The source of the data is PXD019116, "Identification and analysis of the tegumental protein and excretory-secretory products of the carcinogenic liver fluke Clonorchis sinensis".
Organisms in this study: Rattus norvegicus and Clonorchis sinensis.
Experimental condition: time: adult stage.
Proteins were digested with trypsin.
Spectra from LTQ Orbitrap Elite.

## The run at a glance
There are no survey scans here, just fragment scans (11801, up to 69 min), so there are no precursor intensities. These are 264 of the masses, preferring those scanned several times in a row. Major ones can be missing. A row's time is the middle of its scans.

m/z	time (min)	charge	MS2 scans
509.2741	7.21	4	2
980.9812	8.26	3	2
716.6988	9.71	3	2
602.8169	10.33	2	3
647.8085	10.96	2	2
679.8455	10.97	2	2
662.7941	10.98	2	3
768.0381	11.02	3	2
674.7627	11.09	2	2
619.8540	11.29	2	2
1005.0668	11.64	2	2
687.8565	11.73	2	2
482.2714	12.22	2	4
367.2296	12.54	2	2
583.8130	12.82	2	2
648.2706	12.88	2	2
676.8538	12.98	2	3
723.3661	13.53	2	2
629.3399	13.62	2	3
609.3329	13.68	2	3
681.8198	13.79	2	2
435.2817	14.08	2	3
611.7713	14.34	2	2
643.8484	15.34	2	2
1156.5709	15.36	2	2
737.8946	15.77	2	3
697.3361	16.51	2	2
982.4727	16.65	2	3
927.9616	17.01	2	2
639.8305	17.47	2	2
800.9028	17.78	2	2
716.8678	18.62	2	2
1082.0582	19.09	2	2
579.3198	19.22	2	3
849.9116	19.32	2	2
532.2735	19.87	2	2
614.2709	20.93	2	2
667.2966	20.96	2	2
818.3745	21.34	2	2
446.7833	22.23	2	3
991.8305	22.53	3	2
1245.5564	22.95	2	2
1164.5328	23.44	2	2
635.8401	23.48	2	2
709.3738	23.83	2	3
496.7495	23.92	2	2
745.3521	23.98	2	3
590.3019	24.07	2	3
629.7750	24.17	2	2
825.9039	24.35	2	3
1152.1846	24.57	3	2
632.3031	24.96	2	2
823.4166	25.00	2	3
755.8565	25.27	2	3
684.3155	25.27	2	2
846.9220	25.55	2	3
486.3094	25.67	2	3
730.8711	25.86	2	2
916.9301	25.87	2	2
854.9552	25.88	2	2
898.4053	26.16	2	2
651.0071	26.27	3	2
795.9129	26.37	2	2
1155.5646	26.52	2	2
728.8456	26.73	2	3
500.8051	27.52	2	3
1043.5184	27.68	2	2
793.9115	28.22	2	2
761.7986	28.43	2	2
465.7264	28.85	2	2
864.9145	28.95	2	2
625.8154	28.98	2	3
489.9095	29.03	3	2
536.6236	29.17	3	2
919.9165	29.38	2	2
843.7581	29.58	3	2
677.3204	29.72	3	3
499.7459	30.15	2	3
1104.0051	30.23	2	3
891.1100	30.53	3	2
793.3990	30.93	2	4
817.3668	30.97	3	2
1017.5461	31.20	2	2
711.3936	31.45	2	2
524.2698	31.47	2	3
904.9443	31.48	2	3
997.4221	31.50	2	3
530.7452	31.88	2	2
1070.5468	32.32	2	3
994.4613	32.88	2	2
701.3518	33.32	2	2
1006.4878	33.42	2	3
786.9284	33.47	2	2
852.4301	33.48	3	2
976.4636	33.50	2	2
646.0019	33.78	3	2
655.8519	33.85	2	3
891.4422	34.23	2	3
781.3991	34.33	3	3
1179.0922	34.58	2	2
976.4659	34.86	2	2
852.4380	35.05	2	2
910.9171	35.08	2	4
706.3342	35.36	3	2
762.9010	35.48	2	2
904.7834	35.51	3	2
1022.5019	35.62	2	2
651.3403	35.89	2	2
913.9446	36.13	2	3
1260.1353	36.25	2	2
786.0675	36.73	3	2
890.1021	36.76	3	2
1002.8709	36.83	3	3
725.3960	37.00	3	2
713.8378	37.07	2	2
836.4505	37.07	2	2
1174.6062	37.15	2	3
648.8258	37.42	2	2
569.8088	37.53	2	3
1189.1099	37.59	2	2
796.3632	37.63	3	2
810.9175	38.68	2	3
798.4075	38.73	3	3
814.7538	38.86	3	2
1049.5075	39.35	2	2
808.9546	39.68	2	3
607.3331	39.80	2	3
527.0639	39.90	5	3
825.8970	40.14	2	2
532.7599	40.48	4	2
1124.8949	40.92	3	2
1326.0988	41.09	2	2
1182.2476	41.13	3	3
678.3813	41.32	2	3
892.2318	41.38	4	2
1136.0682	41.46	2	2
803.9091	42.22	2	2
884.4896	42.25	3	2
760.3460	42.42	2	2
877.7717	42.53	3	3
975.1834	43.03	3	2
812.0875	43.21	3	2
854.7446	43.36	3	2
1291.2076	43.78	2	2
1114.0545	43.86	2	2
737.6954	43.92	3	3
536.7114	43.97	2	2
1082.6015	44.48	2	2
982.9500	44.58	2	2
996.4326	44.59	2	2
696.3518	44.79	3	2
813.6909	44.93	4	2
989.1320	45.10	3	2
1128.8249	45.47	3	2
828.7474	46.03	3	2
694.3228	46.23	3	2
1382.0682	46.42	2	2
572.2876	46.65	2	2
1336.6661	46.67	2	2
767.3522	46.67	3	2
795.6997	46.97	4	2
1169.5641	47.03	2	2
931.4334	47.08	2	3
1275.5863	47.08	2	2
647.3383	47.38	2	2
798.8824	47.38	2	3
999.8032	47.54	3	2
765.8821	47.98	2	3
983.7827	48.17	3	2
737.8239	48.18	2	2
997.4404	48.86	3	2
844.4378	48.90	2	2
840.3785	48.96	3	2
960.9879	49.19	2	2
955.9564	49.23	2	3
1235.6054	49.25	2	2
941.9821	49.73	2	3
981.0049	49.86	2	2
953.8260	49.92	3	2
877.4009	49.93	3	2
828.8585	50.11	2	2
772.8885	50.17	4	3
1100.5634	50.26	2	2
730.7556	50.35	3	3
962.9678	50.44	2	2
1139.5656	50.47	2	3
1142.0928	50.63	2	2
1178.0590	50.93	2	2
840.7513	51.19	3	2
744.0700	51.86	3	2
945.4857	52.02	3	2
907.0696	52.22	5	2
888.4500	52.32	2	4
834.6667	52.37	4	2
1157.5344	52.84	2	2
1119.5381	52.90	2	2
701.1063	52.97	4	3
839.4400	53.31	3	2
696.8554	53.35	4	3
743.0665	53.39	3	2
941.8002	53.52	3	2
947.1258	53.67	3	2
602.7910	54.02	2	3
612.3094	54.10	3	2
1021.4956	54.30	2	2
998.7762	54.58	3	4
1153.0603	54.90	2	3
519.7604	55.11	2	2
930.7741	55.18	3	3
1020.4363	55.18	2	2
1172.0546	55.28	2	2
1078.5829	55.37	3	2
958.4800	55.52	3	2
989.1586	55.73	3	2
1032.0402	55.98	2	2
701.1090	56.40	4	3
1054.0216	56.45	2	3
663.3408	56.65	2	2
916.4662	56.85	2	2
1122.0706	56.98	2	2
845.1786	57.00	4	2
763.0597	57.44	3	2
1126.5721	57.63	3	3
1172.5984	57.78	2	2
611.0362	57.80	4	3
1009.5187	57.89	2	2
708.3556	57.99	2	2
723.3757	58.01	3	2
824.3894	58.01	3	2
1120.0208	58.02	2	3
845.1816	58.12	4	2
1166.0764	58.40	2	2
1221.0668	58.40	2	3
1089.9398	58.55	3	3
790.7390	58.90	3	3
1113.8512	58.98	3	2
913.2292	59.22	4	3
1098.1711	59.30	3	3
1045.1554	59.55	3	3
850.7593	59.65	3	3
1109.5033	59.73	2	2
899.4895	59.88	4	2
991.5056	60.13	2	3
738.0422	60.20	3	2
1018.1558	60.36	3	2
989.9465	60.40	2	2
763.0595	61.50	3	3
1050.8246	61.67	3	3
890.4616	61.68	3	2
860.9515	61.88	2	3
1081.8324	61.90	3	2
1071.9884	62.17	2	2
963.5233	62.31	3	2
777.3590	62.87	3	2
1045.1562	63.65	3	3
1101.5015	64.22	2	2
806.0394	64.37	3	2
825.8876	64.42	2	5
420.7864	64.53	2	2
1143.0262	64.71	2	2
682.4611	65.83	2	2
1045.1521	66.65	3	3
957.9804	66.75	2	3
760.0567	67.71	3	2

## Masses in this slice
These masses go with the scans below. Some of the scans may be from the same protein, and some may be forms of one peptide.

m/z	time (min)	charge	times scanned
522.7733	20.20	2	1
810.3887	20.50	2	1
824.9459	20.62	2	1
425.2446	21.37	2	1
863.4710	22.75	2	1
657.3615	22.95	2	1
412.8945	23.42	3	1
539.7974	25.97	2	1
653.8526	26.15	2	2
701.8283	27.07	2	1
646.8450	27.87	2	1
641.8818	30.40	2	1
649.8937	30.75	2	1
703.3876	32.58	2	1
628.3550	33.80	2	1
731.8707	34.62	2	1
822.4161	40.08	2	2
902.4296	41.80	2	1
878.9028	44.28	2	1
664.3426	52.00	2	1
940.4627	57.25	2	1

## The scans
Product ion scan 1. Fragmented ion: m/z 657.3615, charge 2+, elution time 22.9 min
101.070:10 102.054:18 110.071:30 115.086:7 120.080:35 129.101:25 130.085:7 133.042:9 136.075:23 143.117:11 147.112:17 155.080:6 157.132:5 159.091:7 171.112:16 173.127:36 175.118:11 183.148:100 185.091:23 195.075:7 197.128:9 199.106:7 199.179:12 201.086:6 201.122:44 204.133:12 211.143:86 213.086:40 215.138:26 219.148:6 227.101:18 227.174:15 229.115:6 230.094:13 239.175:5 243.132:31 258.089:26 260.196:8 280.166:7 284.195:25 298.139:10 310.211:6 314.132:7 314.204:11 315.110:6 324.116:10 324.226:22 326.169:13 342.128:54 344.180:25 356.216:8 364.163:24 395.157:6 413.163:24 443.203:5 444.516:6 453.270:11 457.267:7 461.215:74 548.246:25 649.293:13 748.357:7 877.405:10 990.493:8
Peptide candidates: {"LPILEVTSPC[+57.0215]GK": 0.99}
From: Glutathione S-transferase class-mu 28 kDa isozyme (CSKR_106251, A0A8T1MWE2)
Peak labels:
m/z 102.054: E immonium
m/z 129.101: y1-H2O
m/z 130.085: y1-NH3
m/z 133.042: C(cam) immonium
m/z 147.112: y1
m/z 183.148: a2
m/z 204.133: y2
m/z 211.143: b2
m/z 315.110: PC[+57.0215]G internal
m/z 324.226: b3
m/z 356.216: ILE internal
m/z 364.163: y3
m/z 443.203: y4-H2O
m/z 453.270: PILE internal
m/z 461.215: y4
m/z 548.246: y5
m/z 649.293: y6
m/z 748.357: y7
m/z 877.405: y8
m/z 990.493: y9

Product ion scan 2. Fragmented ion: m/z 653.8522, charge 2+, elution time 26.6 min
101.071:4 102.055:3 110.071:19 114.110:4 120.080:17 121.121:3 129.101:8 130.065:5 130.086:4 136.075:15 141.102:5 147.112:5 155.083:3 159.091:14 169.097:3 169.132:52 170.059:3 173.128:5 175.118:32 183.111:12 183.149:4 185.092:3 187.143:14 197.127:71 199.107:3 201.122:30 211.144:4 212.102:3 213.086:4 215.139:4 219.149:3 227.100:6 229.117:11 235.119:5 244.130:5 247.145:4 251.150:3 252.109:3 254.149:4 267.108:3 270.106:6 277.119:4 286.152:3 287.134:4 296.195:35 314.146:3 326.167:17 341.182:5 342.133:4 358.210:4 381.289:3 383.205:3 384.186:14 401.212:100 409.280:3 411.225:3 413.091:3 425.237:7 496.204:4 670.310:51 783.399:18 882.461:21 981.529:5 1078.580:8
Peptide candidates: {"DLPVVIPGDPER": 0.99}
From: Malate dehydrogenase, NAD-dependent (CSKR_113444, A0A8T1LYF9)
Peak labels:
m/z 102.055: E immonium
m/z 169.132: PV-CO internal
m/z 175.118: y1
m/z 183.149: LP-CO internal
m/z 185.092: DP-CO internal
m/z 197.127: PV internal
m/z 199.107: PE-CO internal
m/z 201.122: a2
m/z 211.144: LP internal
m/z 213.086: DP internal
m/z 227.100: PE internal
m/z 229.117: b2
m/z 270.106: PGD internal
m/z 286.152: y2-H2O
m/z 287.134: y2-NH3
m/z 296.195: PVV internal
m/z 326.167: b3
m/z 383.205: y3-H2O
m/z 384.186: y3-NH3
m/z 401.212: y3
m/z 409.280: LPVV internal
m/z 425.237: b4
m/z 670.310: y6
m/z 783.399: y7
m/z 882.461: y8
m/z 981.529: y9
m/z 1078.580: y10

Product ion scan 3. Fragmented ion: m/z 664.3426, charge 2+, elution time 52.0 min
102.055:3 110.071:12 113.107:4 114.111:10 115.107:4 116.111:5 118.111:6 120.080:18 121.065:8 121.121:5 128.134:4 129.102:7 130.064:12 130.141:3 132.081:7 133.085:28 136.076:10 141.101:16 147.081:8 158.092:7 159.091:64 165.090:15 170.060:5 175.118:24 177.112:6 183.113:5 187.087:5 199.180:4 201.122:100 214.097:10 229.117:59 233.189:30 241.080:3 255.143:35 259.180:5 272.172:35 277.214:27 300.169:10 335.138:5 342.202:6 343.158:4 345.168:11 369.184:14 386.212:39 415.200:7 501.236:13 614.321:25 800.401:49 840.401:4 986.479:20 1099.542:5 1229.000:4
Peptide candidates: {"DLLWWLDNPR": 0.99}
From: Ectonucleotide pyrophosphatase/phosphodiesterase member 5 (CSKR_108515, A0A3R7G6G1)
Peak labels:
m/z 158.092: y1-NH3
m/z 159.091: W immonium
m/z 175.118: y1
m/z 201.122: a2
m/z 229.117: b2
m/z 255.143: y2-NH3
m/z 272.172: y2
m/z 300.169: LW internal
m/z 342.202: b3
m/z 343.158: LDN internal
m/z 369.184: y3-NH3
m/z 386.212: y3
m/z 501.236: y4
m/z 614.321: y5
m/z 800.401: y6
m/z 986.479: y7

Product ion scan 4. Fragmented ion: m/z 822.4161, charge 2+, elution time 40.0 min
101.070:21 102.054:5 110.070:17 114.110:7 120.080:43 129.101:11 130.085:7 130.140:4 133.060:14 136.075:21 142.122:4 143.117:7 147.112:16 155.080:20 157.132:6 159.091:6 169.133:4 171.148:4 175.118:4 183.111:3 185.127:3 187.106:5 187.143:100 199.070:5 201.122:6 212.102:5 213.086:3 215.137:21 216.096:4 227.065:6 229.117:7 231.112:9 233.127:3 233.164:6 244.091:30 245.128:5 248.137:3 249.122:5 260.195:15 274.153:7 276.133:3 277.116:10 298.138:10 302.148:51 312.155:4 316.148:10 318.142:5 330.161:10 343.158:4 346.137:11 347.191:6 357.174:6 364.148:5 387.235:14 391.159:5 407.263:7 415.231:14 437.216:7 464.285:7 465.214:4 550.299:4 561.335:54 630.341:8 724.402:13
Peptide candidates: {"TLDQFESVYPGFLK": 0.99}
From: Glutathione S-transferase class-mu 28 kDa isozyme (CSKR_106251, A0A8T1MWE2)
Peak labels:
m/z 101.070: Q immonium
m/z 102.054: E immonium
m/z 120.080: F immonium
m/z 129.101: y1-H2O
m/z 130.085: y1-NH3
m/z 136.075: Y immonium
m/z 147.112: y1
m/z 155.080: PG internal
m/z 187.106: SV internal
m/z 187.143: a2
m/z 201.122: LD-CO internal
m/z 215.137: b2
m/z 216.096: DQ-CO internal
m/z 229.117: LD internal
m/z 244.091: DQ internal
m/z 248.137: QF-CO internal
m/z 249.122: FE-CO internal
m/z 260.195: y2
m/z 276.133: QF internal
m/z 277.116: FE internal
m/z 298.138: ESV-H2O internal
m/z 302.148: PGF internal
m/z 312.155: b3-H2O
m/z 316.148: ESV internal
m/z 318.142: YPG internal
m/z 330.161: b3
m/z 346.137: FES-H2O internal
m/z 357.174: LDQ internal
m/z 364.148: FES internal
m/z 391.159: DQF internal
m/z 407.263: y3
m/z 415.231: PGFL internal
m/z 464.285: y4
m/z 465.214: YPGF internal
m/z 561.335: y5
m/z 724.402: y6

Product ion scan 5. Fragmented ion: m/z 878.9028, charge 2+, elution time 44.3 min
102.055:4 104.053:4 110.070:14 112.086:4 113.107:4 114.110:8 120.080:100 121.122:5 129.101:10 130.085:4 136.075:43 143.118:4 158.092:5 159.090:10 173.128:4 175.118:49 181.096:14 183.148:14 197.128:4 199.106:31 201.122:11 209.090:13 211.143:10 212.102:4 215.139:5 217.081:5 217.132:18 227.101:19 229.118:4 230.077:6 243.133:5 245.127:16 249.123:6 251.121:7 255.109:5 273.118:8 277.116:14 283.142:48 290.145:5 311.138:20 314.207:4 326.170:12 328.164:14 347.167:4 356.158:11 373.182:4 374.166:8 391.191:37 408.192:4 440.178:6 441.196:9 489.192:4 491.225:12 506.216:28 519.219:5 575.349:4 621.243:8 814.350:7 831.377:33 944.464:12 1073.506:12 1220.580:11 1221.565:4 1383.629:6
Peptide candidates: {"EPFYFELPLDDTDR": 0.99}
From: omega-amidase (CLF_101343, H2KP50)
Peak labels:
m/z 102.055: a1
m/z 112.086: R-NH3 immonium
m/z 120.080: F immonium
m/z 136.075: Y immonium
m/z 158.092: y1-NH3
m/z 175.118: y1
m/z 183.148: LP-CO internal
m/z 199.106: a2
m/z 201.122: LD-CO internal
m/z 209.090: b2-H2O
m/z 211.143: LP internal
m/z 215.139: EL-CO internal
m/z 217.081: DT internal
m/z 217.132: PF-CO internal
m/z 227.101: b2
m/z 229.118: LD internal
m/z 243.133: EL internal
m/z 245.127: PF internal
m/z 249.123: FE-CO internal
m/z 273.118: y2-NH3
m/z 277.116: FE internal
m/z 283.142: FY-CO internal
m/z 290.145: y2
m/z 311.138: FY internal
m/z 326.170: PLD internal
m/z 356.158: b3-H2O
m/z 373.182: y3-H2O
m/z 374.166: b3
m/z 391.191: y3
m/z 408.192: PFY internal
m/z 440.178: YFE internal
m/z 441.196: PLDD internal
m/z 489.192: y4-NH3
m/z 506.216: y4
m/z 519.219: b4-H2O
m/z 621.243: y5
m/z 814.350: y7-NH3
m/z 831.377: y7
m/z 944.464: y8
m/z 1073.506: y9
m/z 1220.580: y10
m/z 1383.629: y11

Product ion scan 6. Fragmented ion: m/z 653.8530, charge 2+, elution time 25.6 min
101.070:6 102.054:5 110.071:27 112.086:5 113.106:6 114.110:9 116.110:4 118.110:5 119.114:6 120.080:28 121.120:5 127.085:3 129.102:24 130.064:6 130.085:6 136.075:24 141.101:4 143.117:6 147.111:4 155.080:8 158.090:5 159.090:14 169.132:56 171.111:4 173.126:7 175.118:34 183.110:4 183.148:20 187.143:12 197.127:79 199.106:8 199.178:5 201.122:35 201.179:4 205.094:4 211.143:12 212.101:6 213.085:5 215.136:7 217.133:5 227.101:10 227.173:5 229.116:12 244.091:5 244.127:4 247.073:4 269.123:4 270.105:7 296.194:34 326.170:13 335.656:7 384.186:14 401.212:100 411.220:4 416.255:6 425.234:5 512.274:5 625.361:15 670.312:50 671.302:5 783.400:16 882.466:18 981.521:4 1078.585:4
Same precursor as scan 2. The peaks in common include scan 2's b4, y1, y3, y6, y7, y8, y9 and y10.
Peptide candidates: {"DLPVVIPGDPER": 0.99}
From: Malate dehydrogenase, NAD-dependent (CSKR_113444, A0A8T1LYF9)
Peak labels:
m/z 102.054: E immonium
m/z 112.086: R-NH3 immonium
m/z 158.090: y1-NH3
m/z 175.118: y1
m/z 201.122: a2
m/z 229.116: b2
m/z 270.105: PGD internal
m/z 296.194: PVV internal
m/z 326.170: b3
m/z 335.656: y6^2
m/z 384.186: y3-NH3
m/z 401.212: y3
m/z 425.234: b4
m/z 670.312: y6
m/z 783.400: y7
m/z 882.466: y8
m/z 981.521: y9
m/z 1078.585: y10

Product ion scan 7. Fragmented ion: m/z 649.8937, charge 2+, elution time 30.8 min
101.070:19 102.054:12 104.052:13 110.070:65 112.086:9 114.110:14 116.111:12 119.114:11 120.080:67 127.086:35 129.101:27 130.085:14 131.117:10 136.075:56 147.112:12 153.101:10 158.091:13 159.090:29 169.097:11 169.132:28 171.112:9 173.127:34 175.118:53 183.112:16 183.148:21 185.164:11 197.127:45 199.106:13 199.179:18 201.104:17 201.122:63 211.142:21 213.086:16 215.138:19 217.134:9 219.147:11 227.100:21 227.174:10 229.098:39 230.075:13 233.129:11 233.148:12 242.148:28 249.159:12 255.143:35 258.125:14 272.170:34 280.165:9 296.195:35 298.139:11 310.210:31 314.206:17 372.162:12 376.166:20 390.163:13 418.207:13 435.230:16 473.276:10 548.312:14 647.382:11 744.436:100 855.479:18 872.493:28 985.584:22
Peptide candidates: {"ISIIQPVLYPR": 0.99}
From: Inositol-1-monophosphatase (CSKR_110541, A0A8T1M1W9)
Peak labels:
m/z 101.070: Q immonium
m/z 112.086: R-NH3 immonium
m/z 136.075: Y immonium
m/z 158.091: y1-NH3
m/z 173.127: a2
m/z 175.118: y1
m/z 183.112: b2-H2O
m/z 201.122: b2
m/z 255.143: y2-NH3
m/z 272.170: y2
m/z 296.195: b3-H2O
m/z 310.210: PVL internal
m/z 314.206: b3
m/z 418.207: y3-NH3
m/z 435.230: y3
m/z 473.276: PVLY internal
m/z 548.312: y4
m/z 647.382: y5
m/z 744.436: y6
m/z 872.493: y7
m/z 985.584: y8

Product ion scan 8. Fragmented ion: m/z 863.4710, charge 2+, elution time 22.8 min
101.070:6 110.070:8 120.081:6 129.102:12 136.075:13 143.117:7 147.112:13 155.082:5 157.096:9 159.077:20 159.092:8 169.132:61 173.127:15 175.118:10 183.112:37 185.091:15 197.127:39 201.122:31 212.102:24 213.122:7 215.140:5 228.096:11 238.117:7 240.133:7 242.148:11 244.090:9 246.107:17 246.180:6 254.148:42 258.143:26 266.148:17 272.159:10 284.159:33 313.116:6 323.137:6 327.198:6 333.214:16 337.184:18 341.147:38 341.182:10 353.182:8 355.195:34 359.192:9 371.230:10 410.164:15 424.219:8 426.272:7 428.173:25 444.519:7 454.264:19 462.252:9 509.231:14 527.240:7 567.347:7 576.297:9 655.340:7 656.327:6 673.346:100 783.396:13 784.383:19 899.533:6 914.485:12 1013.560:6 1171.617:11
Peptide candidates: {"LSASPVSAVLQPNESVK": 0.99}
From: Vesicle-associated membrane protein-associated protein A (CLF_105376, H2KTN4)
Peak labels:
m/z 101.070: Q immonium
m/z 129.102: y1-H2O
m/z 147.112: y1
m/z 173.127: a2
m/z 183.112: b2-H2O
m/z 201.122: b2
m/z 228.096: SAS-H2O internal
m/z 240.133: VSA-H2O internal
m/z 246.107: SAS internal
m/z 246.180: y2
m/z 254.148: b3-H2O
m/z 258.143: VSA internal
m/z 266.148: SPV-H2O internal
m/z 272.159: b3
m/z 284.159: SPV internal
m/z 333.214: y3
m/z 341.182: b4-H2O
m/z 355.195: ASPV internal
m/z 359.192: b4
m/z 428.173: PNES internal
m/z 454.264: PVSAV internal
m/z 462.252: y4
m/z 527.240: PNESV internal
m/z 567.347: PVSAVL internal
m/z 576.297: y5
m/z 655.340: y6-H2O
m/z 656.327: y6-NH3
m/z 673.346: y6
m/z 783.396: y7-H2O
m/z 784.383: y7-NH3
m/z 914.485: y8
m/z 1013.560: y9
m/z 1171.617: y11

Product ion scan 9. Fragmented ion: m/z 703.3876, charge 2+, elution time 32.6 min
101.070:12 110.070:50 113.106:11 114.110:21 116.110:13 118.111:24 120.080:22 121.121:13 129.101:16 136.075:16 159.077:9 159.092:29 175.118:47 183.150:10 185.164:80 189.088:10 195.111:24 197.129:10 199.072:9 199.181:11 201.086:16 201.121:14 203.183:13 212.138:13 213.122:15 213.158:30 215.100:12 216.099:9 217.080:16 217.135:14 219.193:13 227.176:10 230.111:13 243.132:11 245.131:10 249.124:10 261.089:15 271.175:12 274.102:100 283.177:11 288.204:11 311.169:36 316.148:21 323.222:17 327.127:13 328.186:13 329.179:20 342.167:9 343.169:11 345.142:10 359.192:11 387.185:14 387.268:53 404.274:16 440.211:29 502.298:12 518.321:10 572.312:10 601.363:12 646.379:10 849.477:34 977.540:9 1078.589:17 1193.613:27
Peptide candidates: {"LVDTQFTVDVLR": 0.99}
From: Retinal dehydrogenase 1 (CSKR_102853, A0A419Q324)
Peak labels:
m/z 101.070: Q immonium
m/z 120.080: F immonium
m/z 175.118: y1
m/z 185.164: a2
m/z 213.158: b2
m/z 271.175: y2-NH3
m/z 288.204: y2
m/z 316.148: VDT internal
m/z 327.127: DTQ-H2O internal
m/z 328.186: b3
m/z 345.142: DTQ internal
m/z 387.268: y3
m/z 502.298: y4
m/z 601.363: y5
m/z 849.477: y7
m/z 977.540: y8
m/z 1078.589: y9
m/z 1193.613: y10

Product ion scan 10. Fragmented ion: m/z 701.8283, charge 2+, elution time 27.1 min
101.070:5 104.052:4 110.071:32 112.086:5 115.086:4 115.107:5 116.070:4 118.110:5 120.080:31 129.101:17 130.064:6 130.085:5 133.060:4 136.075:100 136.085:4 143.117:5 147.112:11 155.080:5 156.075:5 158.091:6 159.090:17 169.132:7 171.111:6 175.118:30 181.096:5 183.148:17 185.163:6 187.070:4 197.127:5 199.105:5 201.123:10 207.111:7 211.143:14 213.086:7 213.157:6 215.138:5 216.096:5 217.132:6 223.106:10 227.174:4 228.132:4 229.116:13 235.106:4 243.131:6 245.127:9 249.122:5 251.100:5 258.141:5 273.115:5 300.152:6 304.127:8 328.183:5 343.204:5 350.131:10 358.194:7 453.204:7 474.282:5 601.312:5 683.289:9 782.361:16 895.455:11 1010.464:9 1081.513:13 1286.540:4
Peptide candidates: {"ASYADLVTEYDR": 0.99}
From: Inositol-1-monophosphatase (CSKR_110541, A0A8T1M1W9)
Peak labels:
m/z 112.086: R-NH3 immonium
m/z 136.075: Y immonium
m/z 158.091: y1-NH3
m/z 175.118: y1
m/z 273.115: y2-NH3
m/z 300.152: ADL internal
m/z 304.127: b3-H2O
m/z 328.183: DLV internal
m/z 350.131: YAD internal
m/z 453.204: y3
m/z 683.289: y5
m/z 782.361: y6
m/z 895.455: y7
m/z 1010.464: y8
m/z 1081.513: y9

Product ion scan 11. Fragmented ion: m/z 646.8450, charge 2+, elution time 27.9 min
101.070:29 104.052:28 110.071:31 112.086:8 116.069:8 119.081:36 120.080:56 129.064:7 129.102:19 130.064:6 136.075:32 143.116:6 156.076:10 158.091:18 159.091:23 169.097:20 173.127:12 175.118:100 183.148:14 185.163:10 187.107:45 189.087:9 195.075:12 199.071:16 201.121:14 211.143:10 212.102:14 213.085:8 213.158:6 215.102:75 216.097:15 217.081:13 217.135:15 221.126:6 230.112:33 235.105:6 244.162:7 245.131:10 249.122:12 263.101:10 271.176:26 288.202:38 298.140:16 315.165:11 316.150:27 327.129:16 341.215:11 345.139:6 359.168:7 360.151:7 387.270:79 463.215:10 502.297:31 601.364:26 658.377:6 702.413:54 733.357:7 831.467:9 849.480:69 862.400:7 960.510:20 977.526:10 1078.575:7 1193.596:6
Relative to scan 9, the neutral mass is about 113.09 Da lighter. The peaks in common include that scan's y1, y2, y3, y4, y5, y7 and y9. Shifted by that mass: scan 9's b3 to 215.102 (b2 here).
Peptide candidates: {"VDTQFTVDVLR": 0.99}
From: Retinal dehydrogenase 1 (CSKR_102853, A0A419Q324)
Peak labels:
m/z 101.070: Q immonium
m/z 112.086: R-NH3 immonium
m/z 120.080: F immonium
m/z 158.091: y1-NH3
m/z 173.127: TV-CO internal
m/z 175.118: y1
m/z 185.163: VL-CO internal
m/z 187.107: a2
m/z 189.087: DT-CO internal
m/z 199.071: DT-H2O internal
m/z 201.121: TV internal
m/z 212.102: TQ-H2O internal
m/z 213.158: VL internal
m/z 215.102: b2
m/z 217.081: DT internal
m/z 221.126: FT-CO internal
m/z 230.112: TQ internal
m/z 249.122: FT internal
m/z 271.176: y2-NH3
m/z 288.202: y2
m/z 298.140: b3-H2O
m/z 316.150: b3
m/z 327.129: DTQ-H2O internal
m/z 345.139: DTQ internal
m/z 387.270: y3
m/z 463.215: FTVD internal
m/z 502.297: y4
m/z 601.364: y5
m/z 702.413: y6
m/z 831.467: y7-H2O
m/z 849.480: y7
m/z 960.510: y8-NH3
m/z 1078.575: y9

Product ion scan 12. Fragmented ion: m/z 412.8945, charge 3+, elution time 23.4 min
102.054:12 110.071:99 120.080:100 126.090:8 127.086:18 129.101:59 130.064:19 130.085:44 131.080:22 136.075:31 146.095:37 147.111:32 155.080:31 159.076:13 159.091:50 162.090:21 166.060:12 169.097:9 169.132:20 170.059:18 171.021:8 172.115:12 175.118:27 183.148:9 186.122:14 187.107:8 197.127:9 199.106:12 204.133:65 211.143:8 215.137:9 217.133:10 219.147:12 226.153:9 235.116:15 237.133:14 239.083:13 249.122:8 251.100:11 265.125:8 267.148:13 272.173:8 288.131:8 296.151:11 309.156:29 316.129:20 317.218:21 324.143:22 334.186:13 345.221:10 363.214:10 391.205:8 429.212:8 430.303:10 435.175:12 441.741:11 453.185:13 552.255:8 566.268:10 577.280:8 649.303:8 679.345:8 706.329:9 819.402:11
Peptide candidates: {"TGPVHWELLGK": 0.95}
From: omega-amidase (CLF_101343, H2KP50)
Peak labels:
m/z 102.054: E immonium
m/z 110.071: H immonium
m/z 129.101: y1-H2O
m/z 130.085: y1-NH3
m/z 131.080: a2
m/z 147.111: y1
m/z 159.076: b2
m/z 159.091: W immonium
m/z 186.122: y2-H2O
m/z 187.107: y2-NH3
m/z 204.133: y2
m/z 317.218: y3
m/z 334.186: PVH internal
m/z 391.205: GPVH internal
m/z 429.212: WEL internal
m/z 430.303: y4
m/z 435.175: HWE-H2O internal
m/z 441.741: y7^2
m/z 453.185: HWE internal
m/z 552.255: VHWE internal
m/z 566.268: HWEL internal
m/z 649.303: PVHWE internal

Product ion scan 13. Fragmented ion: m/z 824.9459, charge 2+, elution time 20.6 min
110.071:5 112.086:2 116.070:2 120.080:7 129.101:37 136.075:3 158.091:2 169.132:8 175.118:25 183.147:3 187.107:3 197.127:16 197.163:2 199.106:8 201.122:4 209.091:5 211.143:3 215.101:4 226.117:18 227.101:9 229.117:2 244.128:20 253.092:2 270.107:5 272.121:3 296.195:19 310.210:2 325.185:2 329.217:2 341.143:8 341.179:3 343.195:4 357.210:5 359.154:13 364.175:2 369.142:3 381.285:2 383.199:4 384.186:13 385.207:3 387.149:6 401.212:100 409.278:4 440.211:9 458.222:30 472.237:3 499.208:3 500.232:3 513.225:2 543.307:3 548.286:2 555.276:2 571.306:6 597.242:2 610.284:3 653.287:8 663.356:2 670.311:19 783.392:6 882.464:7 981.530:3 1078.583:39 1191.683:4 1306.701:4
Compared with scan 6, the neutral mass is about 342.19 Da heavier. Recurring here: scan 6's y1, y3, y6, y7, y8, y9 and y10. Moved by the same mass: that scan's b2 to 571.306 (b5 here).
Peptide candidates: {"VDKDLPVVIPGDPER": 0.99}
From: Malate dehydrogenase, NAD-dependent (CSKR_113444, A0A8T1LYF9)
Peak labels:
m/z 112.086: R-NH3 immonium
m/z 158.091: y1-NH3
m/z 169.132: PV-CO internal
m/z 175.118: y1
m/z 183.147: LP-CO internal
m/z 187.107: a2
m/z 197.127: PV internal
m/z 199.106: PE-CO internal
m/z 201.122: DL-CO internal
m/z 209.091: PE-H2O internal
m/z 211.143: LP internal
m/z 215.101: b2
m/z 227.101: PE internal
m/z 229.117: DL internal
m/z 244.128: DK internal
m/z 270.107: PGD internal
m/z 296.195: PVV internal
m/z 310.210: LPV internal
m/z 325.185: b3-H2O
m/z 343.195: b3
m/z 357.210: KDL internal
m/z 359.154: DKD internal
m/z 383.199: y3-H2O
m/z 384.186: y3-NH3
m/z 401.212: y3
m/z 409.278: LPVV internal
m/z 440.211: b4-H2O
m/z 458.222: b4
m/z 472.237: DKDL internal
m/z 499.208: y4-NH3
m/z 543.307: a5
m/z 571.306: b5
m/z 653.287: y6-NH3
m/z 670.311: y6
m/z 783.392: y7
m/z 882.464: y8
m/z 981.530: y9
m/z 1078.583: y10
m/z 1306.701: y12

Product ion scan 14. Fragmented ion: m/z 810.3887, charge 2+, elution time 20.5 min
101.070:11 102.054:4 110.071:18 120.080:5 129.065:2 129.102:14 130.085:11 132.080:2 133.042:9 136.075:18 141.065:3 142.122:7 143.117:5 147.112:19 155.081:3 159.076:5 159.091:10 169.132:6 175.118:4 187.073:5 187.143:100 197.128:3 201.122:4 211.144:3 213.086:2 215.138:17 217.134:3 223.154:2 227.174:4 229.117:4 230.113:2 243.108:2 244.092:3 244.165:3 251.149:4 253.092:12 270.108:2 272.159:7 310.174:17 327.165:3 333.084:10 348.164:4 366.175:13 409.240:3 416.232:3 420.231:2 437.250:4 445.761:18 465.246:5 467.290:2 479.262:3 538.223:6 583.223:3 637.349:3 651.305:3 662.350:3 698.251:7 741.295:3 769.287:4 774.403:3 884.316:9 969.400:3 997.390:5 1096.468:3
Peptide candidates: {"TIGEC[+57.0215]GDLHDLVYK": 0.99}
From: Glutathione S-transferase class-mu 28 kDa isozyme (CSKR_106251, A0A8T1MWE2)
Peak labels:
m/z 102.054: E immonium
m/z 110.071: H immonium
m/z 129.102: y1-H2O
m/z 130.085: y1-NH3
m/z 133.042: C(cam) immonium
m/z 136.075: Y immonium
m/z 147.112: y1
m/z 187.143: a2
m/z 197.128: b2-H2O
m/z 201.122: DL-CO internal
m/z 215.138: b2
m/z 223.154: LH-CO internal
m/z 229.117: DL internal
m/z 244.165: a3
m/z 251.149: LH internal
m/z 253.092: HD internal
m/z 272.159: b3
m/z 310.174: y2
m/z 333.084: C[+57.0215]GD internal
m/z 366.175: DLH internal
m/z 409.240: y3
m/z 465.246: HDLV internal
m/z 479.262: LHDL internal
m/z 637.349: y5
m/z 774.403: y6

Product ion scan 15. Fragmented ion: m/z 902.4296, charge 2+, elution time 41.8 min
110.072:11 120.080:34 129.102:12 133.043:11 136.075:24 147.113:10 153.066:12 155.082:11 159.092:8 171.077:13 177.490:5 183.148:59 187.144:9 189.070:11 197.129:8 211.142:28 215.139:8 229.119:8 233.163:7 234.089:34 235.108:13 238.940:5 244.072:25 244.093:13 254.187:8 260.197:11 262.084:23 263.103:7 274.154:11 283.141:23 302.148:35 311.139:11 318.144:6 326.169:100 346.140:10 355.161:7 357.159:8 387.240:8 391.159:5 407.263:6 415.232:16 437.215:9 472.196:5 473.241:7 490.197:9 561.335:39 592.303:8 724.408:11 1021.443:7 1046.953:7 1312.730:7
Against scan 4, the neutral mass is about 160.03 Da heavier. Recurring here: scan 4's y1, y2, y3, y5 and y6. Shifted by that mass: scan 4's b3 to 490.197 (b4 here).
Peptide candidates: {"C[+57.0215]TLDQFESVYPGFLK": 0.99}
From: Glutathione S-transferase class-mu 28 kDa isozyme (CSKR_106251, A0A8T1MWE2)
Peak labels:
m/z 120.080: F immonium
m/z 129.102: y1-H2O
m/z 133.043: a1
m/z 136.075: Y immonium
m/z 147.113: y1
m/z 234.089: a2
m/z 244.072: b2-H2O
m/z 260.197: y2
m/z 262.084: b2
m/z 302.148: PGF internal
m/z 318.144: YPG internal
m/z 357.159: b3-H2O
m/z 391.159: DQF internal
m/z 407.263: y3
m/z 415.232: PGFL internal
m/z 490.197: b4
m/z 561.335: y5
m/z 724.408: y6

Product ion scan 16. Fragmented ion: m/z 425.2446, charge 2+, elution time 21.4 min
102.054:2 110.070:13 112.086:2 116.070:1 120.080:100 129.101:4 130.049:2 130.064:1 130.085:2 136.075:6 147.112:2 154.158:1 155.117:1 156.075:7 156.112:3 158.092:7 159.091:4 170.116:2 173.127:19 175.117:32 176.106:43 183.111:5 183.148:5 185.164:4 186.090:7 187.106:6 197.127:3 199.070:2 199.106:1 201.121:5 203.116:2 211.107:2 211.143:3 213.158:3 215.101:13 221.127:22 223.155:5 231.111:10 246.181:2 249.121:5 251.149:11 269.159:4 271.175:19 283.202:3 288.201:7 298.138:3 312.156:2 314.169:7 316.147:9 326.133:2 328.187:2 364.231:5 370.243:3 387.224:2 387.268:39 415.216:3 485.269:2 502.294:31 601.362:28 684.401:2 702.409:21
Relative to scan 11, the neutral mass is about 443.20 Da lighter. Shared peaks include that scan's y1, y2, y3, y4, y5 and y6.
Peptide candidates: {"FTVDVLR": 0.99}
From: Retinal dehydrogenase 1 (CSKR_102853, A0A419Q324)
Peak labels:
m/z 112.086: R-NH3 immonium
m/z 120.080: F immonium
m/z 158.092: y1-NH3
m/z 173.127: TV-CO internal
m/z 175.117: y1
m/z 183.111: TV-H2O internal
m/z 185.164: VL-CO internal
m/z 187.106: VD-CO internal
m/z 201.121: TV internal
m/z 213.158: VL internal
m/z 215.101: VD internal
m/z 221.127: a2
m/z 231.111: b2-H2O
m/z 249.121: b2
m/z 271.175: y2-NH3
m/z 288.201: y2
m/z 298.138: TVD-H2O internal
m/z 314.169: VDV internal
m/z 316.147: TVD internal
m/z 370.243: y3-NH3
m/z 387.268: y3
m/z 415.216: TVDV internal
m/z 485.269: y4-NH3
m/z 502.294: y4
m/z 601.362: y5
m/z 684.401: y6-H2O
m/z 702.409: y6

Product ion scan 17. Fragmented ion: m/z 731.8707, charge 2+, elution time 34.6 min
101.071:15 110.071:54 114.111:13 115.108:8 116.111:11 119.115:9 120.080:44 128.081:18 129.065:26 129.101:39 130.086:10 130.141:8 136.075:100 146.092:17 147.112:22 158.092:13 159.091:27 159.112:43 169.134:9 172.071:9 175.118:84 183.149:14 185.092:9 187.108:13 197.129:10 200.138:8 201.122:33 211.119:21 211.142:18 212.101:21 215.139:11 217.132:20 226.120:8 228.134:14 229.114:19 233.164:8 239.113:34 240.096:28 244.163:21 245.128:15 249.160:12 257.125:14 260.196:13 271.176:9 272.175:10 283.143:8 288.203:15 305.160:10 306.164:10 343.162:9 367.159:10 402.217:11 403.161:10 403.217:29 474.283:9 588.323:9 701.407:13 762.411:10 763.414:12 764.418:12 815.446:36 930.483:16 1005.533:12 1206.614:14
Peptide candidates: {"QQYLDNLNWIR": 0.99}
From: urocanate hydratase (CSKR_102215, A0A419PFN1)
Peak labels:
m/z 101.071: a1
m/z 136.075: Y immonium
m/z 158.092: y1-NH3
m/z 159.091: W immonium
m/z 175.118: y1
m/z 239.113: b2-H2O
m/z 240.096: b2-NH3
m/z 257.125: b2
m/z 271.176: y2-NH3
m/z 288.203: y2
m/z 343.162: LDN internal
m/z 403.161: b3-NH3
m/z 474.283: y3
m/z 588.323: y4
m/z 701.407: y5
m/z 815.446: y6
m/z 930.483: y7
m/z 1206.614: y9

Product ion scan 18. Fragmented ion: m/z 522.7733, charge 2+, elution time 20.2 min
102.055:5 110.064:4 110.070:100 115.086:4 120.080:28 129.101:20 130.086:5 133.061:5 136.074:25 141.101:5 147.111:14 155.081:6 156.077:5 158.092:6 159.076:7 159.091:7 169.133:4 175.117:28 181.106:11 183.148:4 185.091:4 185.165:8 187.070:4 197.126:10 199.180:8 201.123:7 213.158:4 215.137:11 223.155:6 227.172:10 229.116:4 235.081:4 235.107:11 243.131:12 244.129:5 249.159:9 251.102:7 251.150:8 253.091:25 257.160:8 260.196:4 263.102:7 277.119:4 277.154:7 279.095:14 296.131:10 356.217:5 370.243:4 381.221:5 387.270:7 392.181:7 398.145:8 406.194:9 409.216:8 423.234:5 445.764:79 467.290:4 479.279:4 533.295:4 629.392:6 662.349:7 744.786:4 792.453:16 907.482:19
Peptide candidates: {"HDYLELVR": 0.85, "another sequence or form": 0.15}
From: Ectonucleotide pyrophosphatase/phosphodiesterase member 5 (CSKR_108515, A0A3R7G6G1)
Peak labels:
m/z 102.055: E immonium
m/z 110.070: H immonium
m/z 136.074: Y immonium
m/z 158.092: y1-NH3
m/z 175.117: y1
m/z 235.081: b2-H2O
m/z 253.091: b2
m/z 257.160: y2-NH3
m/z 356.217: LEL internal
m/z 370.243: y3-NH3
m/z 387.270: y3
m/z 392.181: DYL internal
m/z 398.145: b3-H2O
m/z 406.194: YLE internal
m/z 629.392: y5
m/z 792.453: y6
m/z 907.482: y7

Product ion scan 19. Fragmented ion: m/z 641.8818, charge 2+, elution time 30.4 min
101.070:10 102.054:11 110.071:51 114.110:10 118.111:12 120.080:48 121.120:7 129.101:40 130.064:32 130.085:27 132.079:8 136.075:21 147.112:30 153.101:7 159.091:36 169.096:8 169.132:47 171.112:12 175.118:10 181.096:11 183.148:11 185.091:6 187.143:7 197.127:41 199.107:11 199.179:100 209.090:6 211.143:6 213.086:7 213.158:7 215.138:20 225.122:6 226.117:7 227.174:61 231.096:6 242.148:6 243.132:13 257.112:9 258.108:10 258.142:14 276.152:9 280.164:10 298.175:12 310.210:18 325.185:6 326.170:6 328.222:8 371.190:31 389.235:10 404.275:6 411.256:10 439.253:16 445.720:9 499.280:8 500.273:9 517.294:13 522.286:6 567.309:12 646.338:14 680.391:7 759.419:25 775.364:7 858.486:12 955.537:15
Peptide candidates: {"ILTPVLEQLEK": 0.99}
From: Glucose-6-phosphate 1-dehydrogenase (CLF_101292, G7Y5F2)
Peak labels:
m/z 101.070: Q immonium
m/z 102.054: E immonium
m/z 129.101: y1-H2O
m/z 130.085: y1-NH3
m/z 147.112: y1
m/z 199.179: a2
m/z 227.174: b2
m/z 258.142: y2-H2O
m/z 276.152: y2
m/z 280.164: TPV-H2O internal
m/z 298.175: TPV internal
m/z 310.210: b3-H2O
m/z 328.222: b3
m/z 371.190: LEQ internal
m/z 389.235: y3
m/z 411.256: LTPV internal
m/z 439.253: PVLE internal
m/z 499.280: y4-H2O
m/z 500.273: y4-NH3
m/z 517.294: y4
m/z 567.309: PVLEQ internal
m/z 646.338: y5
m/z 680.391: PVLEQL internal
m/z 759.419: y6
m/z 858.486: y7
m/z 955.537: y8

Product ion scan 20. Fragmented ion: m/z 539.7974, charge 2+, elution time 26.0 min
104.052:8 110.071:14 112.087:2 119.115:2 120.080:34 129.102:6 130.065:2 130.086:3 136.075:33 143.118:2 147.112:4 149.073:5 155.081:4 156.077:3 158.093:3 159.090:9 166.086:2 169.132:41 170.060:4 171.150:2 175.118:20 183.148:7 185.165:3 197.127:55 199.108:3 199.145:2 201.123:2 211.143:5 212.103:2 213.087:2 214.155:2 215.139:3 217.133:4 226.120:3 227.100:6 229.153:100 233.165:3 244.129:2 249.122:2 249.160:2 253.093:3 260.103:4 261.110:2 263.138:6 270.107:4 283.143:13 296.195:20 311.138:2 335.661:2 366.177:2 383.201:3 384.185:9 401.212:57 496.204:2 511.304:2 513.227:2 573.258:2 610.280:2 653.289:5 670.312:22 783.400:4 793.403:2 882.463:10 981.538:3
Compared with scan 2, the neutral mass is about 228.11 Da lighter. The peaks in common include that scan's y1, y3, y6, y7, y8 and y9. Moved by the same mass: that scan's b4 to 197.127 (b2 here).
Peptide candidates: {"PVVIPGDPER": 0.99}
From: Malate dehydrogenase, NAD-dependent (CSKR_113444, A0A8T1LYF9)
Peak labels:
m/z 112.087: R-NH3 immonium
m/z 155.081: PG internal
m/z 158.093: y1-NH3
m/z 169.132: a2
m/z 171.150: VV-CO internal
m/z 175.118: y1
m/z 183.148: IP-CO internal
m/z 197.127: b2
m/z 199.108: PE-CO internal
m/z 199.145: VV internal
m/z 211.143: IP internal
m/z 213.087: DP internal
m/z 227.100: PE internal
m/z 270.107: PGD internal
m/z 296.195: b3
m/z 335.661: y6^2
m/z 383.201: y3-H2O
m/z 384.185: y3-NH3
m/z 401.212: y3
m/z 496.204: PGDPE internal
m/z 573.258: y5
m/z 653.289: y6-NH3
m/z 670.312: y6
m/z 783.400: y7
m/z 882.463: y8
m/z 981.538: y9

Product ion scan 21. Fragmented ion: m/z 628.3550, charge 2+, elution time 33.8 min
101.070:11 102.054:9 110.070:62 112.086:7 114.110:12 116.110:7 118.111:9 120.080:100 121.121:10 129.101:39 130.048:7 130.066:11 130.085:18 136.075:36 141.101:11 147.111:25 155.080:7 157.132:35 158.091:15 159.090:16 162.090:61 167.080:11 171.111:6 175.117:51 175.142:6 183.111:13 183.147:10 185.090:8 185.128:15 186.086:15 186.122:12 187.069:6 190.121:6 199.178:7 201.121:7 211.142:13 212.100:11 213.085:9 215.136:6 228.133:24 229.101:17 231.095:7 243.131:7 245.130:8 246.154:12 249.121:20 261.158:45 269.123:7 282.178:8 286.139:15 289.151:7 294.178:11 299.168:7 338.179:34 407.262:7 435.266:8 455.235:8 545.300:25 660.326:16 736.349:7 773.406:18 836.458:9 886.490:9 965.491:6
Peptide candidates: {"ALGQLLDGLEAR": 0.90}
From: Ectonucleotide pyrophosphatase/phosphodiesterase member 5 (CSKR_108515, A0A3R7G6G1)
Peak labels:
m/z 101.070: Q immonium
m/z 102.054: E immonium
m/z 112.086: R-NH3 immonium
m/z 157.132: a2
m/z 158.091: y1-NH3
m/z 175.117: y1
m/z 185.128: b2
m/z 246.154: y2
m/z 545.300: y5
m/z 660.326: y6
m/z 773.406: y7
m/z 886.490: y8

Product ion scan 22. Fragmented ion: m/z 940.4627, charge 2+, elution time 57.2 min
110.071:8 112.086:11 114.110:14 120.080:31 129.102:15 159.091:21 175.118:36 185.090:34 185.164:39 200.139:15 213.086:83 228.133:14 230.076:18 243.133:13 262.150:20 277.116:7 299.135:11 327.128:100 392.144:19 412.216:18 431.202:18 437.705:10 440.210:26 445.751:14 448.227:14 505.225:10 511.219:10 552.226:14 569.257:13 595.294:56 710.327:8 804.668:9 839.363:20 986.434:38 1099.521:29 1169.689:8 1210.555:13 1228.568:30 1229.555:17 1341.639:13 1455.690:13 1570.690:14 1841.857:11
Peptide candidates: {"VLPDNLELFEDFWSR": 0.99}
From: Glucose-6-phosphate 1-dehydrogenase (CLF_101292, G7Y5F2)
Peak labels:
m/z 112.086: R-NH3 immonium
m/z 120.080: F immonium
m/z 159.091: W immonium
m/z 175.118: y1
m/z 185.090: PD-CO internal
m/z 185.164: a2
m/z 200.139: NL-CO internal
m/z 213.086: PD internal
m/z 228.133: NL internal
m/z 230.076: DN internal
m/z 243.133: LE internal
m/z 262.150: y2
m/z 277.116: FE internal
m/z 327.128: PDN internal
m/z 392.144: FED internal
m/z 431.202: y3-NH3
m/z 440.210: LPDN internal
m/z 448.227: y3
m/z 505.225: LFED internal
m/z 569.257: PDNLE internal
m/z 595.294: y4
m/z 710.327: y5
m/z 839.363: y6
m/z 986.434: y7
m/z 1099.521: y8
m/z 1210.555: y9-H2O
m/z 1228.568: y9
m/z 1341.639: y10
m/z 1455.690: y11
m/z 1570.690: y12

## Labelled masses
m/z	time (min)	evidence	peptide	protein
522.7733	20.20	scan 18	HDYLELVR	Ectonucleotide pyrophosphatase/phosphodiesterase member 5 (A0A3R7G6G1)
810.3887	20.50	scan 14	TIGEC[+57.0215]GDLHDLVYK	Glutathione S-transferase class-mu 28 kDa isozyme (A0A8T1MWE2)
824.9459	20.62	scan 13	VDKDLPVVIPGDPER	Malate dehydrogenase, NAD-dependent (A0A8T1LYF9)
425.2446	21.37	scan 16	FTVDVLR	Retinal dehydrogenase 1 (A0A419Q324)
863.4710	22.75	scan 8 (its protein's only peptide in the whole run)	LSASPVSAVLQPNESVK	Vesicle-associated membrane protein-associated protein A (H2KTN4) (rests on one peptide)
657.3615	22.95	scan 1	LPILEVTSPC[+57.0215]GK	Glutathione S-transferase class-mu 28 kDa isozyme (A0A8T1MWE2)
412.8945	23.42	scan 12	TGPVHWELLGK	omega-amidase (H2KP50)
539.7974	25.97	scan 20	PVVIPGDPER	Malate dehydrogenase, NAD-dependent (A0A8T1LYF9)
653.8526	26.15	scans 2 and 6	DLPVVIPGDPER	Malate dehydrogenase, NAD-dependent (A0A8T1LYF9)
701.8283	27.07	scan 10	ASYADLVTEYDR	Inositol-1-monophosphatase (A0A8T1M1W9)
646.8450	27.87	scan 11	VDTQFTVDVLR	Retinal dehydrogenase 1 (A0A419Q324)
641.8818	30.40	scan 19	ILTPVLEQLEK	Glucose-6-phosphate 1-dehydrogenase (G7Y5F2)
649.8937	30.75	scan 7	ISIIQPVLYPR	Inositol-1-monophosphatase (A0A8T1M1W9)
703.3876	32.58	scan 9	LVDTQFTVDVLR	Retinal dehydrogenase 1 (A0A419Q324)
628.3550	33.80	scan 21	ALGQLLDGLEAR	Ectonucleotide pyrophosphatase/phosphodiesterase member 5 (A0A3R7G6G1)
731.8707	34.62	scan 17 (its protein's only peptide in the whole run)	QQYLDNLNWIR	urocanate hydratase (A0A419PFN1) (rests on one peptide)
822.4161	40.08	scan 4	TLDQFESVYPGFLK	Glutathione S-transferase class-mu 28 kDa isozyme (A0A8T1MWE2)
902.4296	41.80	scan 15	C[+57.0215]TLDQFESVYPGFLK	Glutathione S-transferase class-mu 28 kDa isozyme (A0A8T1MWE2)
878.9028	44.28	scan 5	EPFYFELPLDDTDR	omega-amidase (H2KP50)
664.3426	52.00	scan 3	DLLWWLDNPR	Ectonucleotide pyrophosphatase/phosphodiesterase member 5 (A0A3R7G6G1)
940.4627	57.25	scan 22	VLPDNLELFEDFWSR	Glucose-6-phosphate 1-dehydrogenase (G7Y5F2)

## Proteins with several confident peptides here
- Scans 1, 4, 14 and 15: 4 peptides of Glutathione S-transferase class-mu 28 kDa isozyme (CSKR_106251, A0A8T1MWE2). These scans cover residues 51-62, 96-109 and 164-178 of its 210 residues.
- Scans 2, 6, 13 and 20: 3 peptides of Malate dehydrogenase, NAD-dependent (CSKR_113444, A0A8T1LYF9). These scans cover residues 333-347 of its 389 residues.
- Scans 3, 18 and 21: 3 peptides of Ectonucleotide pyrophosphatase/phosphodiesterase member 5 (CSKR_108515, A0A3R7G6G1). These scans cover residues 263-270, 408-417 and 454-465 of its 713 residues.
- Scans 5 and 12: 2 peptides of omega-amidase (CLF_101343, H2KP50). These scans cover residues 138-151 and 194-204 of its 292 residues.
- Scans 7 and 10: 2 peptides of Inositol-1-monophosphatase (CSKR_110541, A0A8T1M1W9). These scans cover residues 32-43 and 255-265 of its 266 residues.
- Scans 9, 11 and 16: 3 peptides of Retinal dehydrogenase 1 (CSKR_102853, A0A419Q324). These scans cover residues 108-119 of its 488 residues.
- Scans 19 and 22: 2 peptides of Glucose-6-phosphate 1-dehydrogenase (CLF_101292, G7Y5F2). These scans cover residues 83-97 and 460-470 of its 675 residues.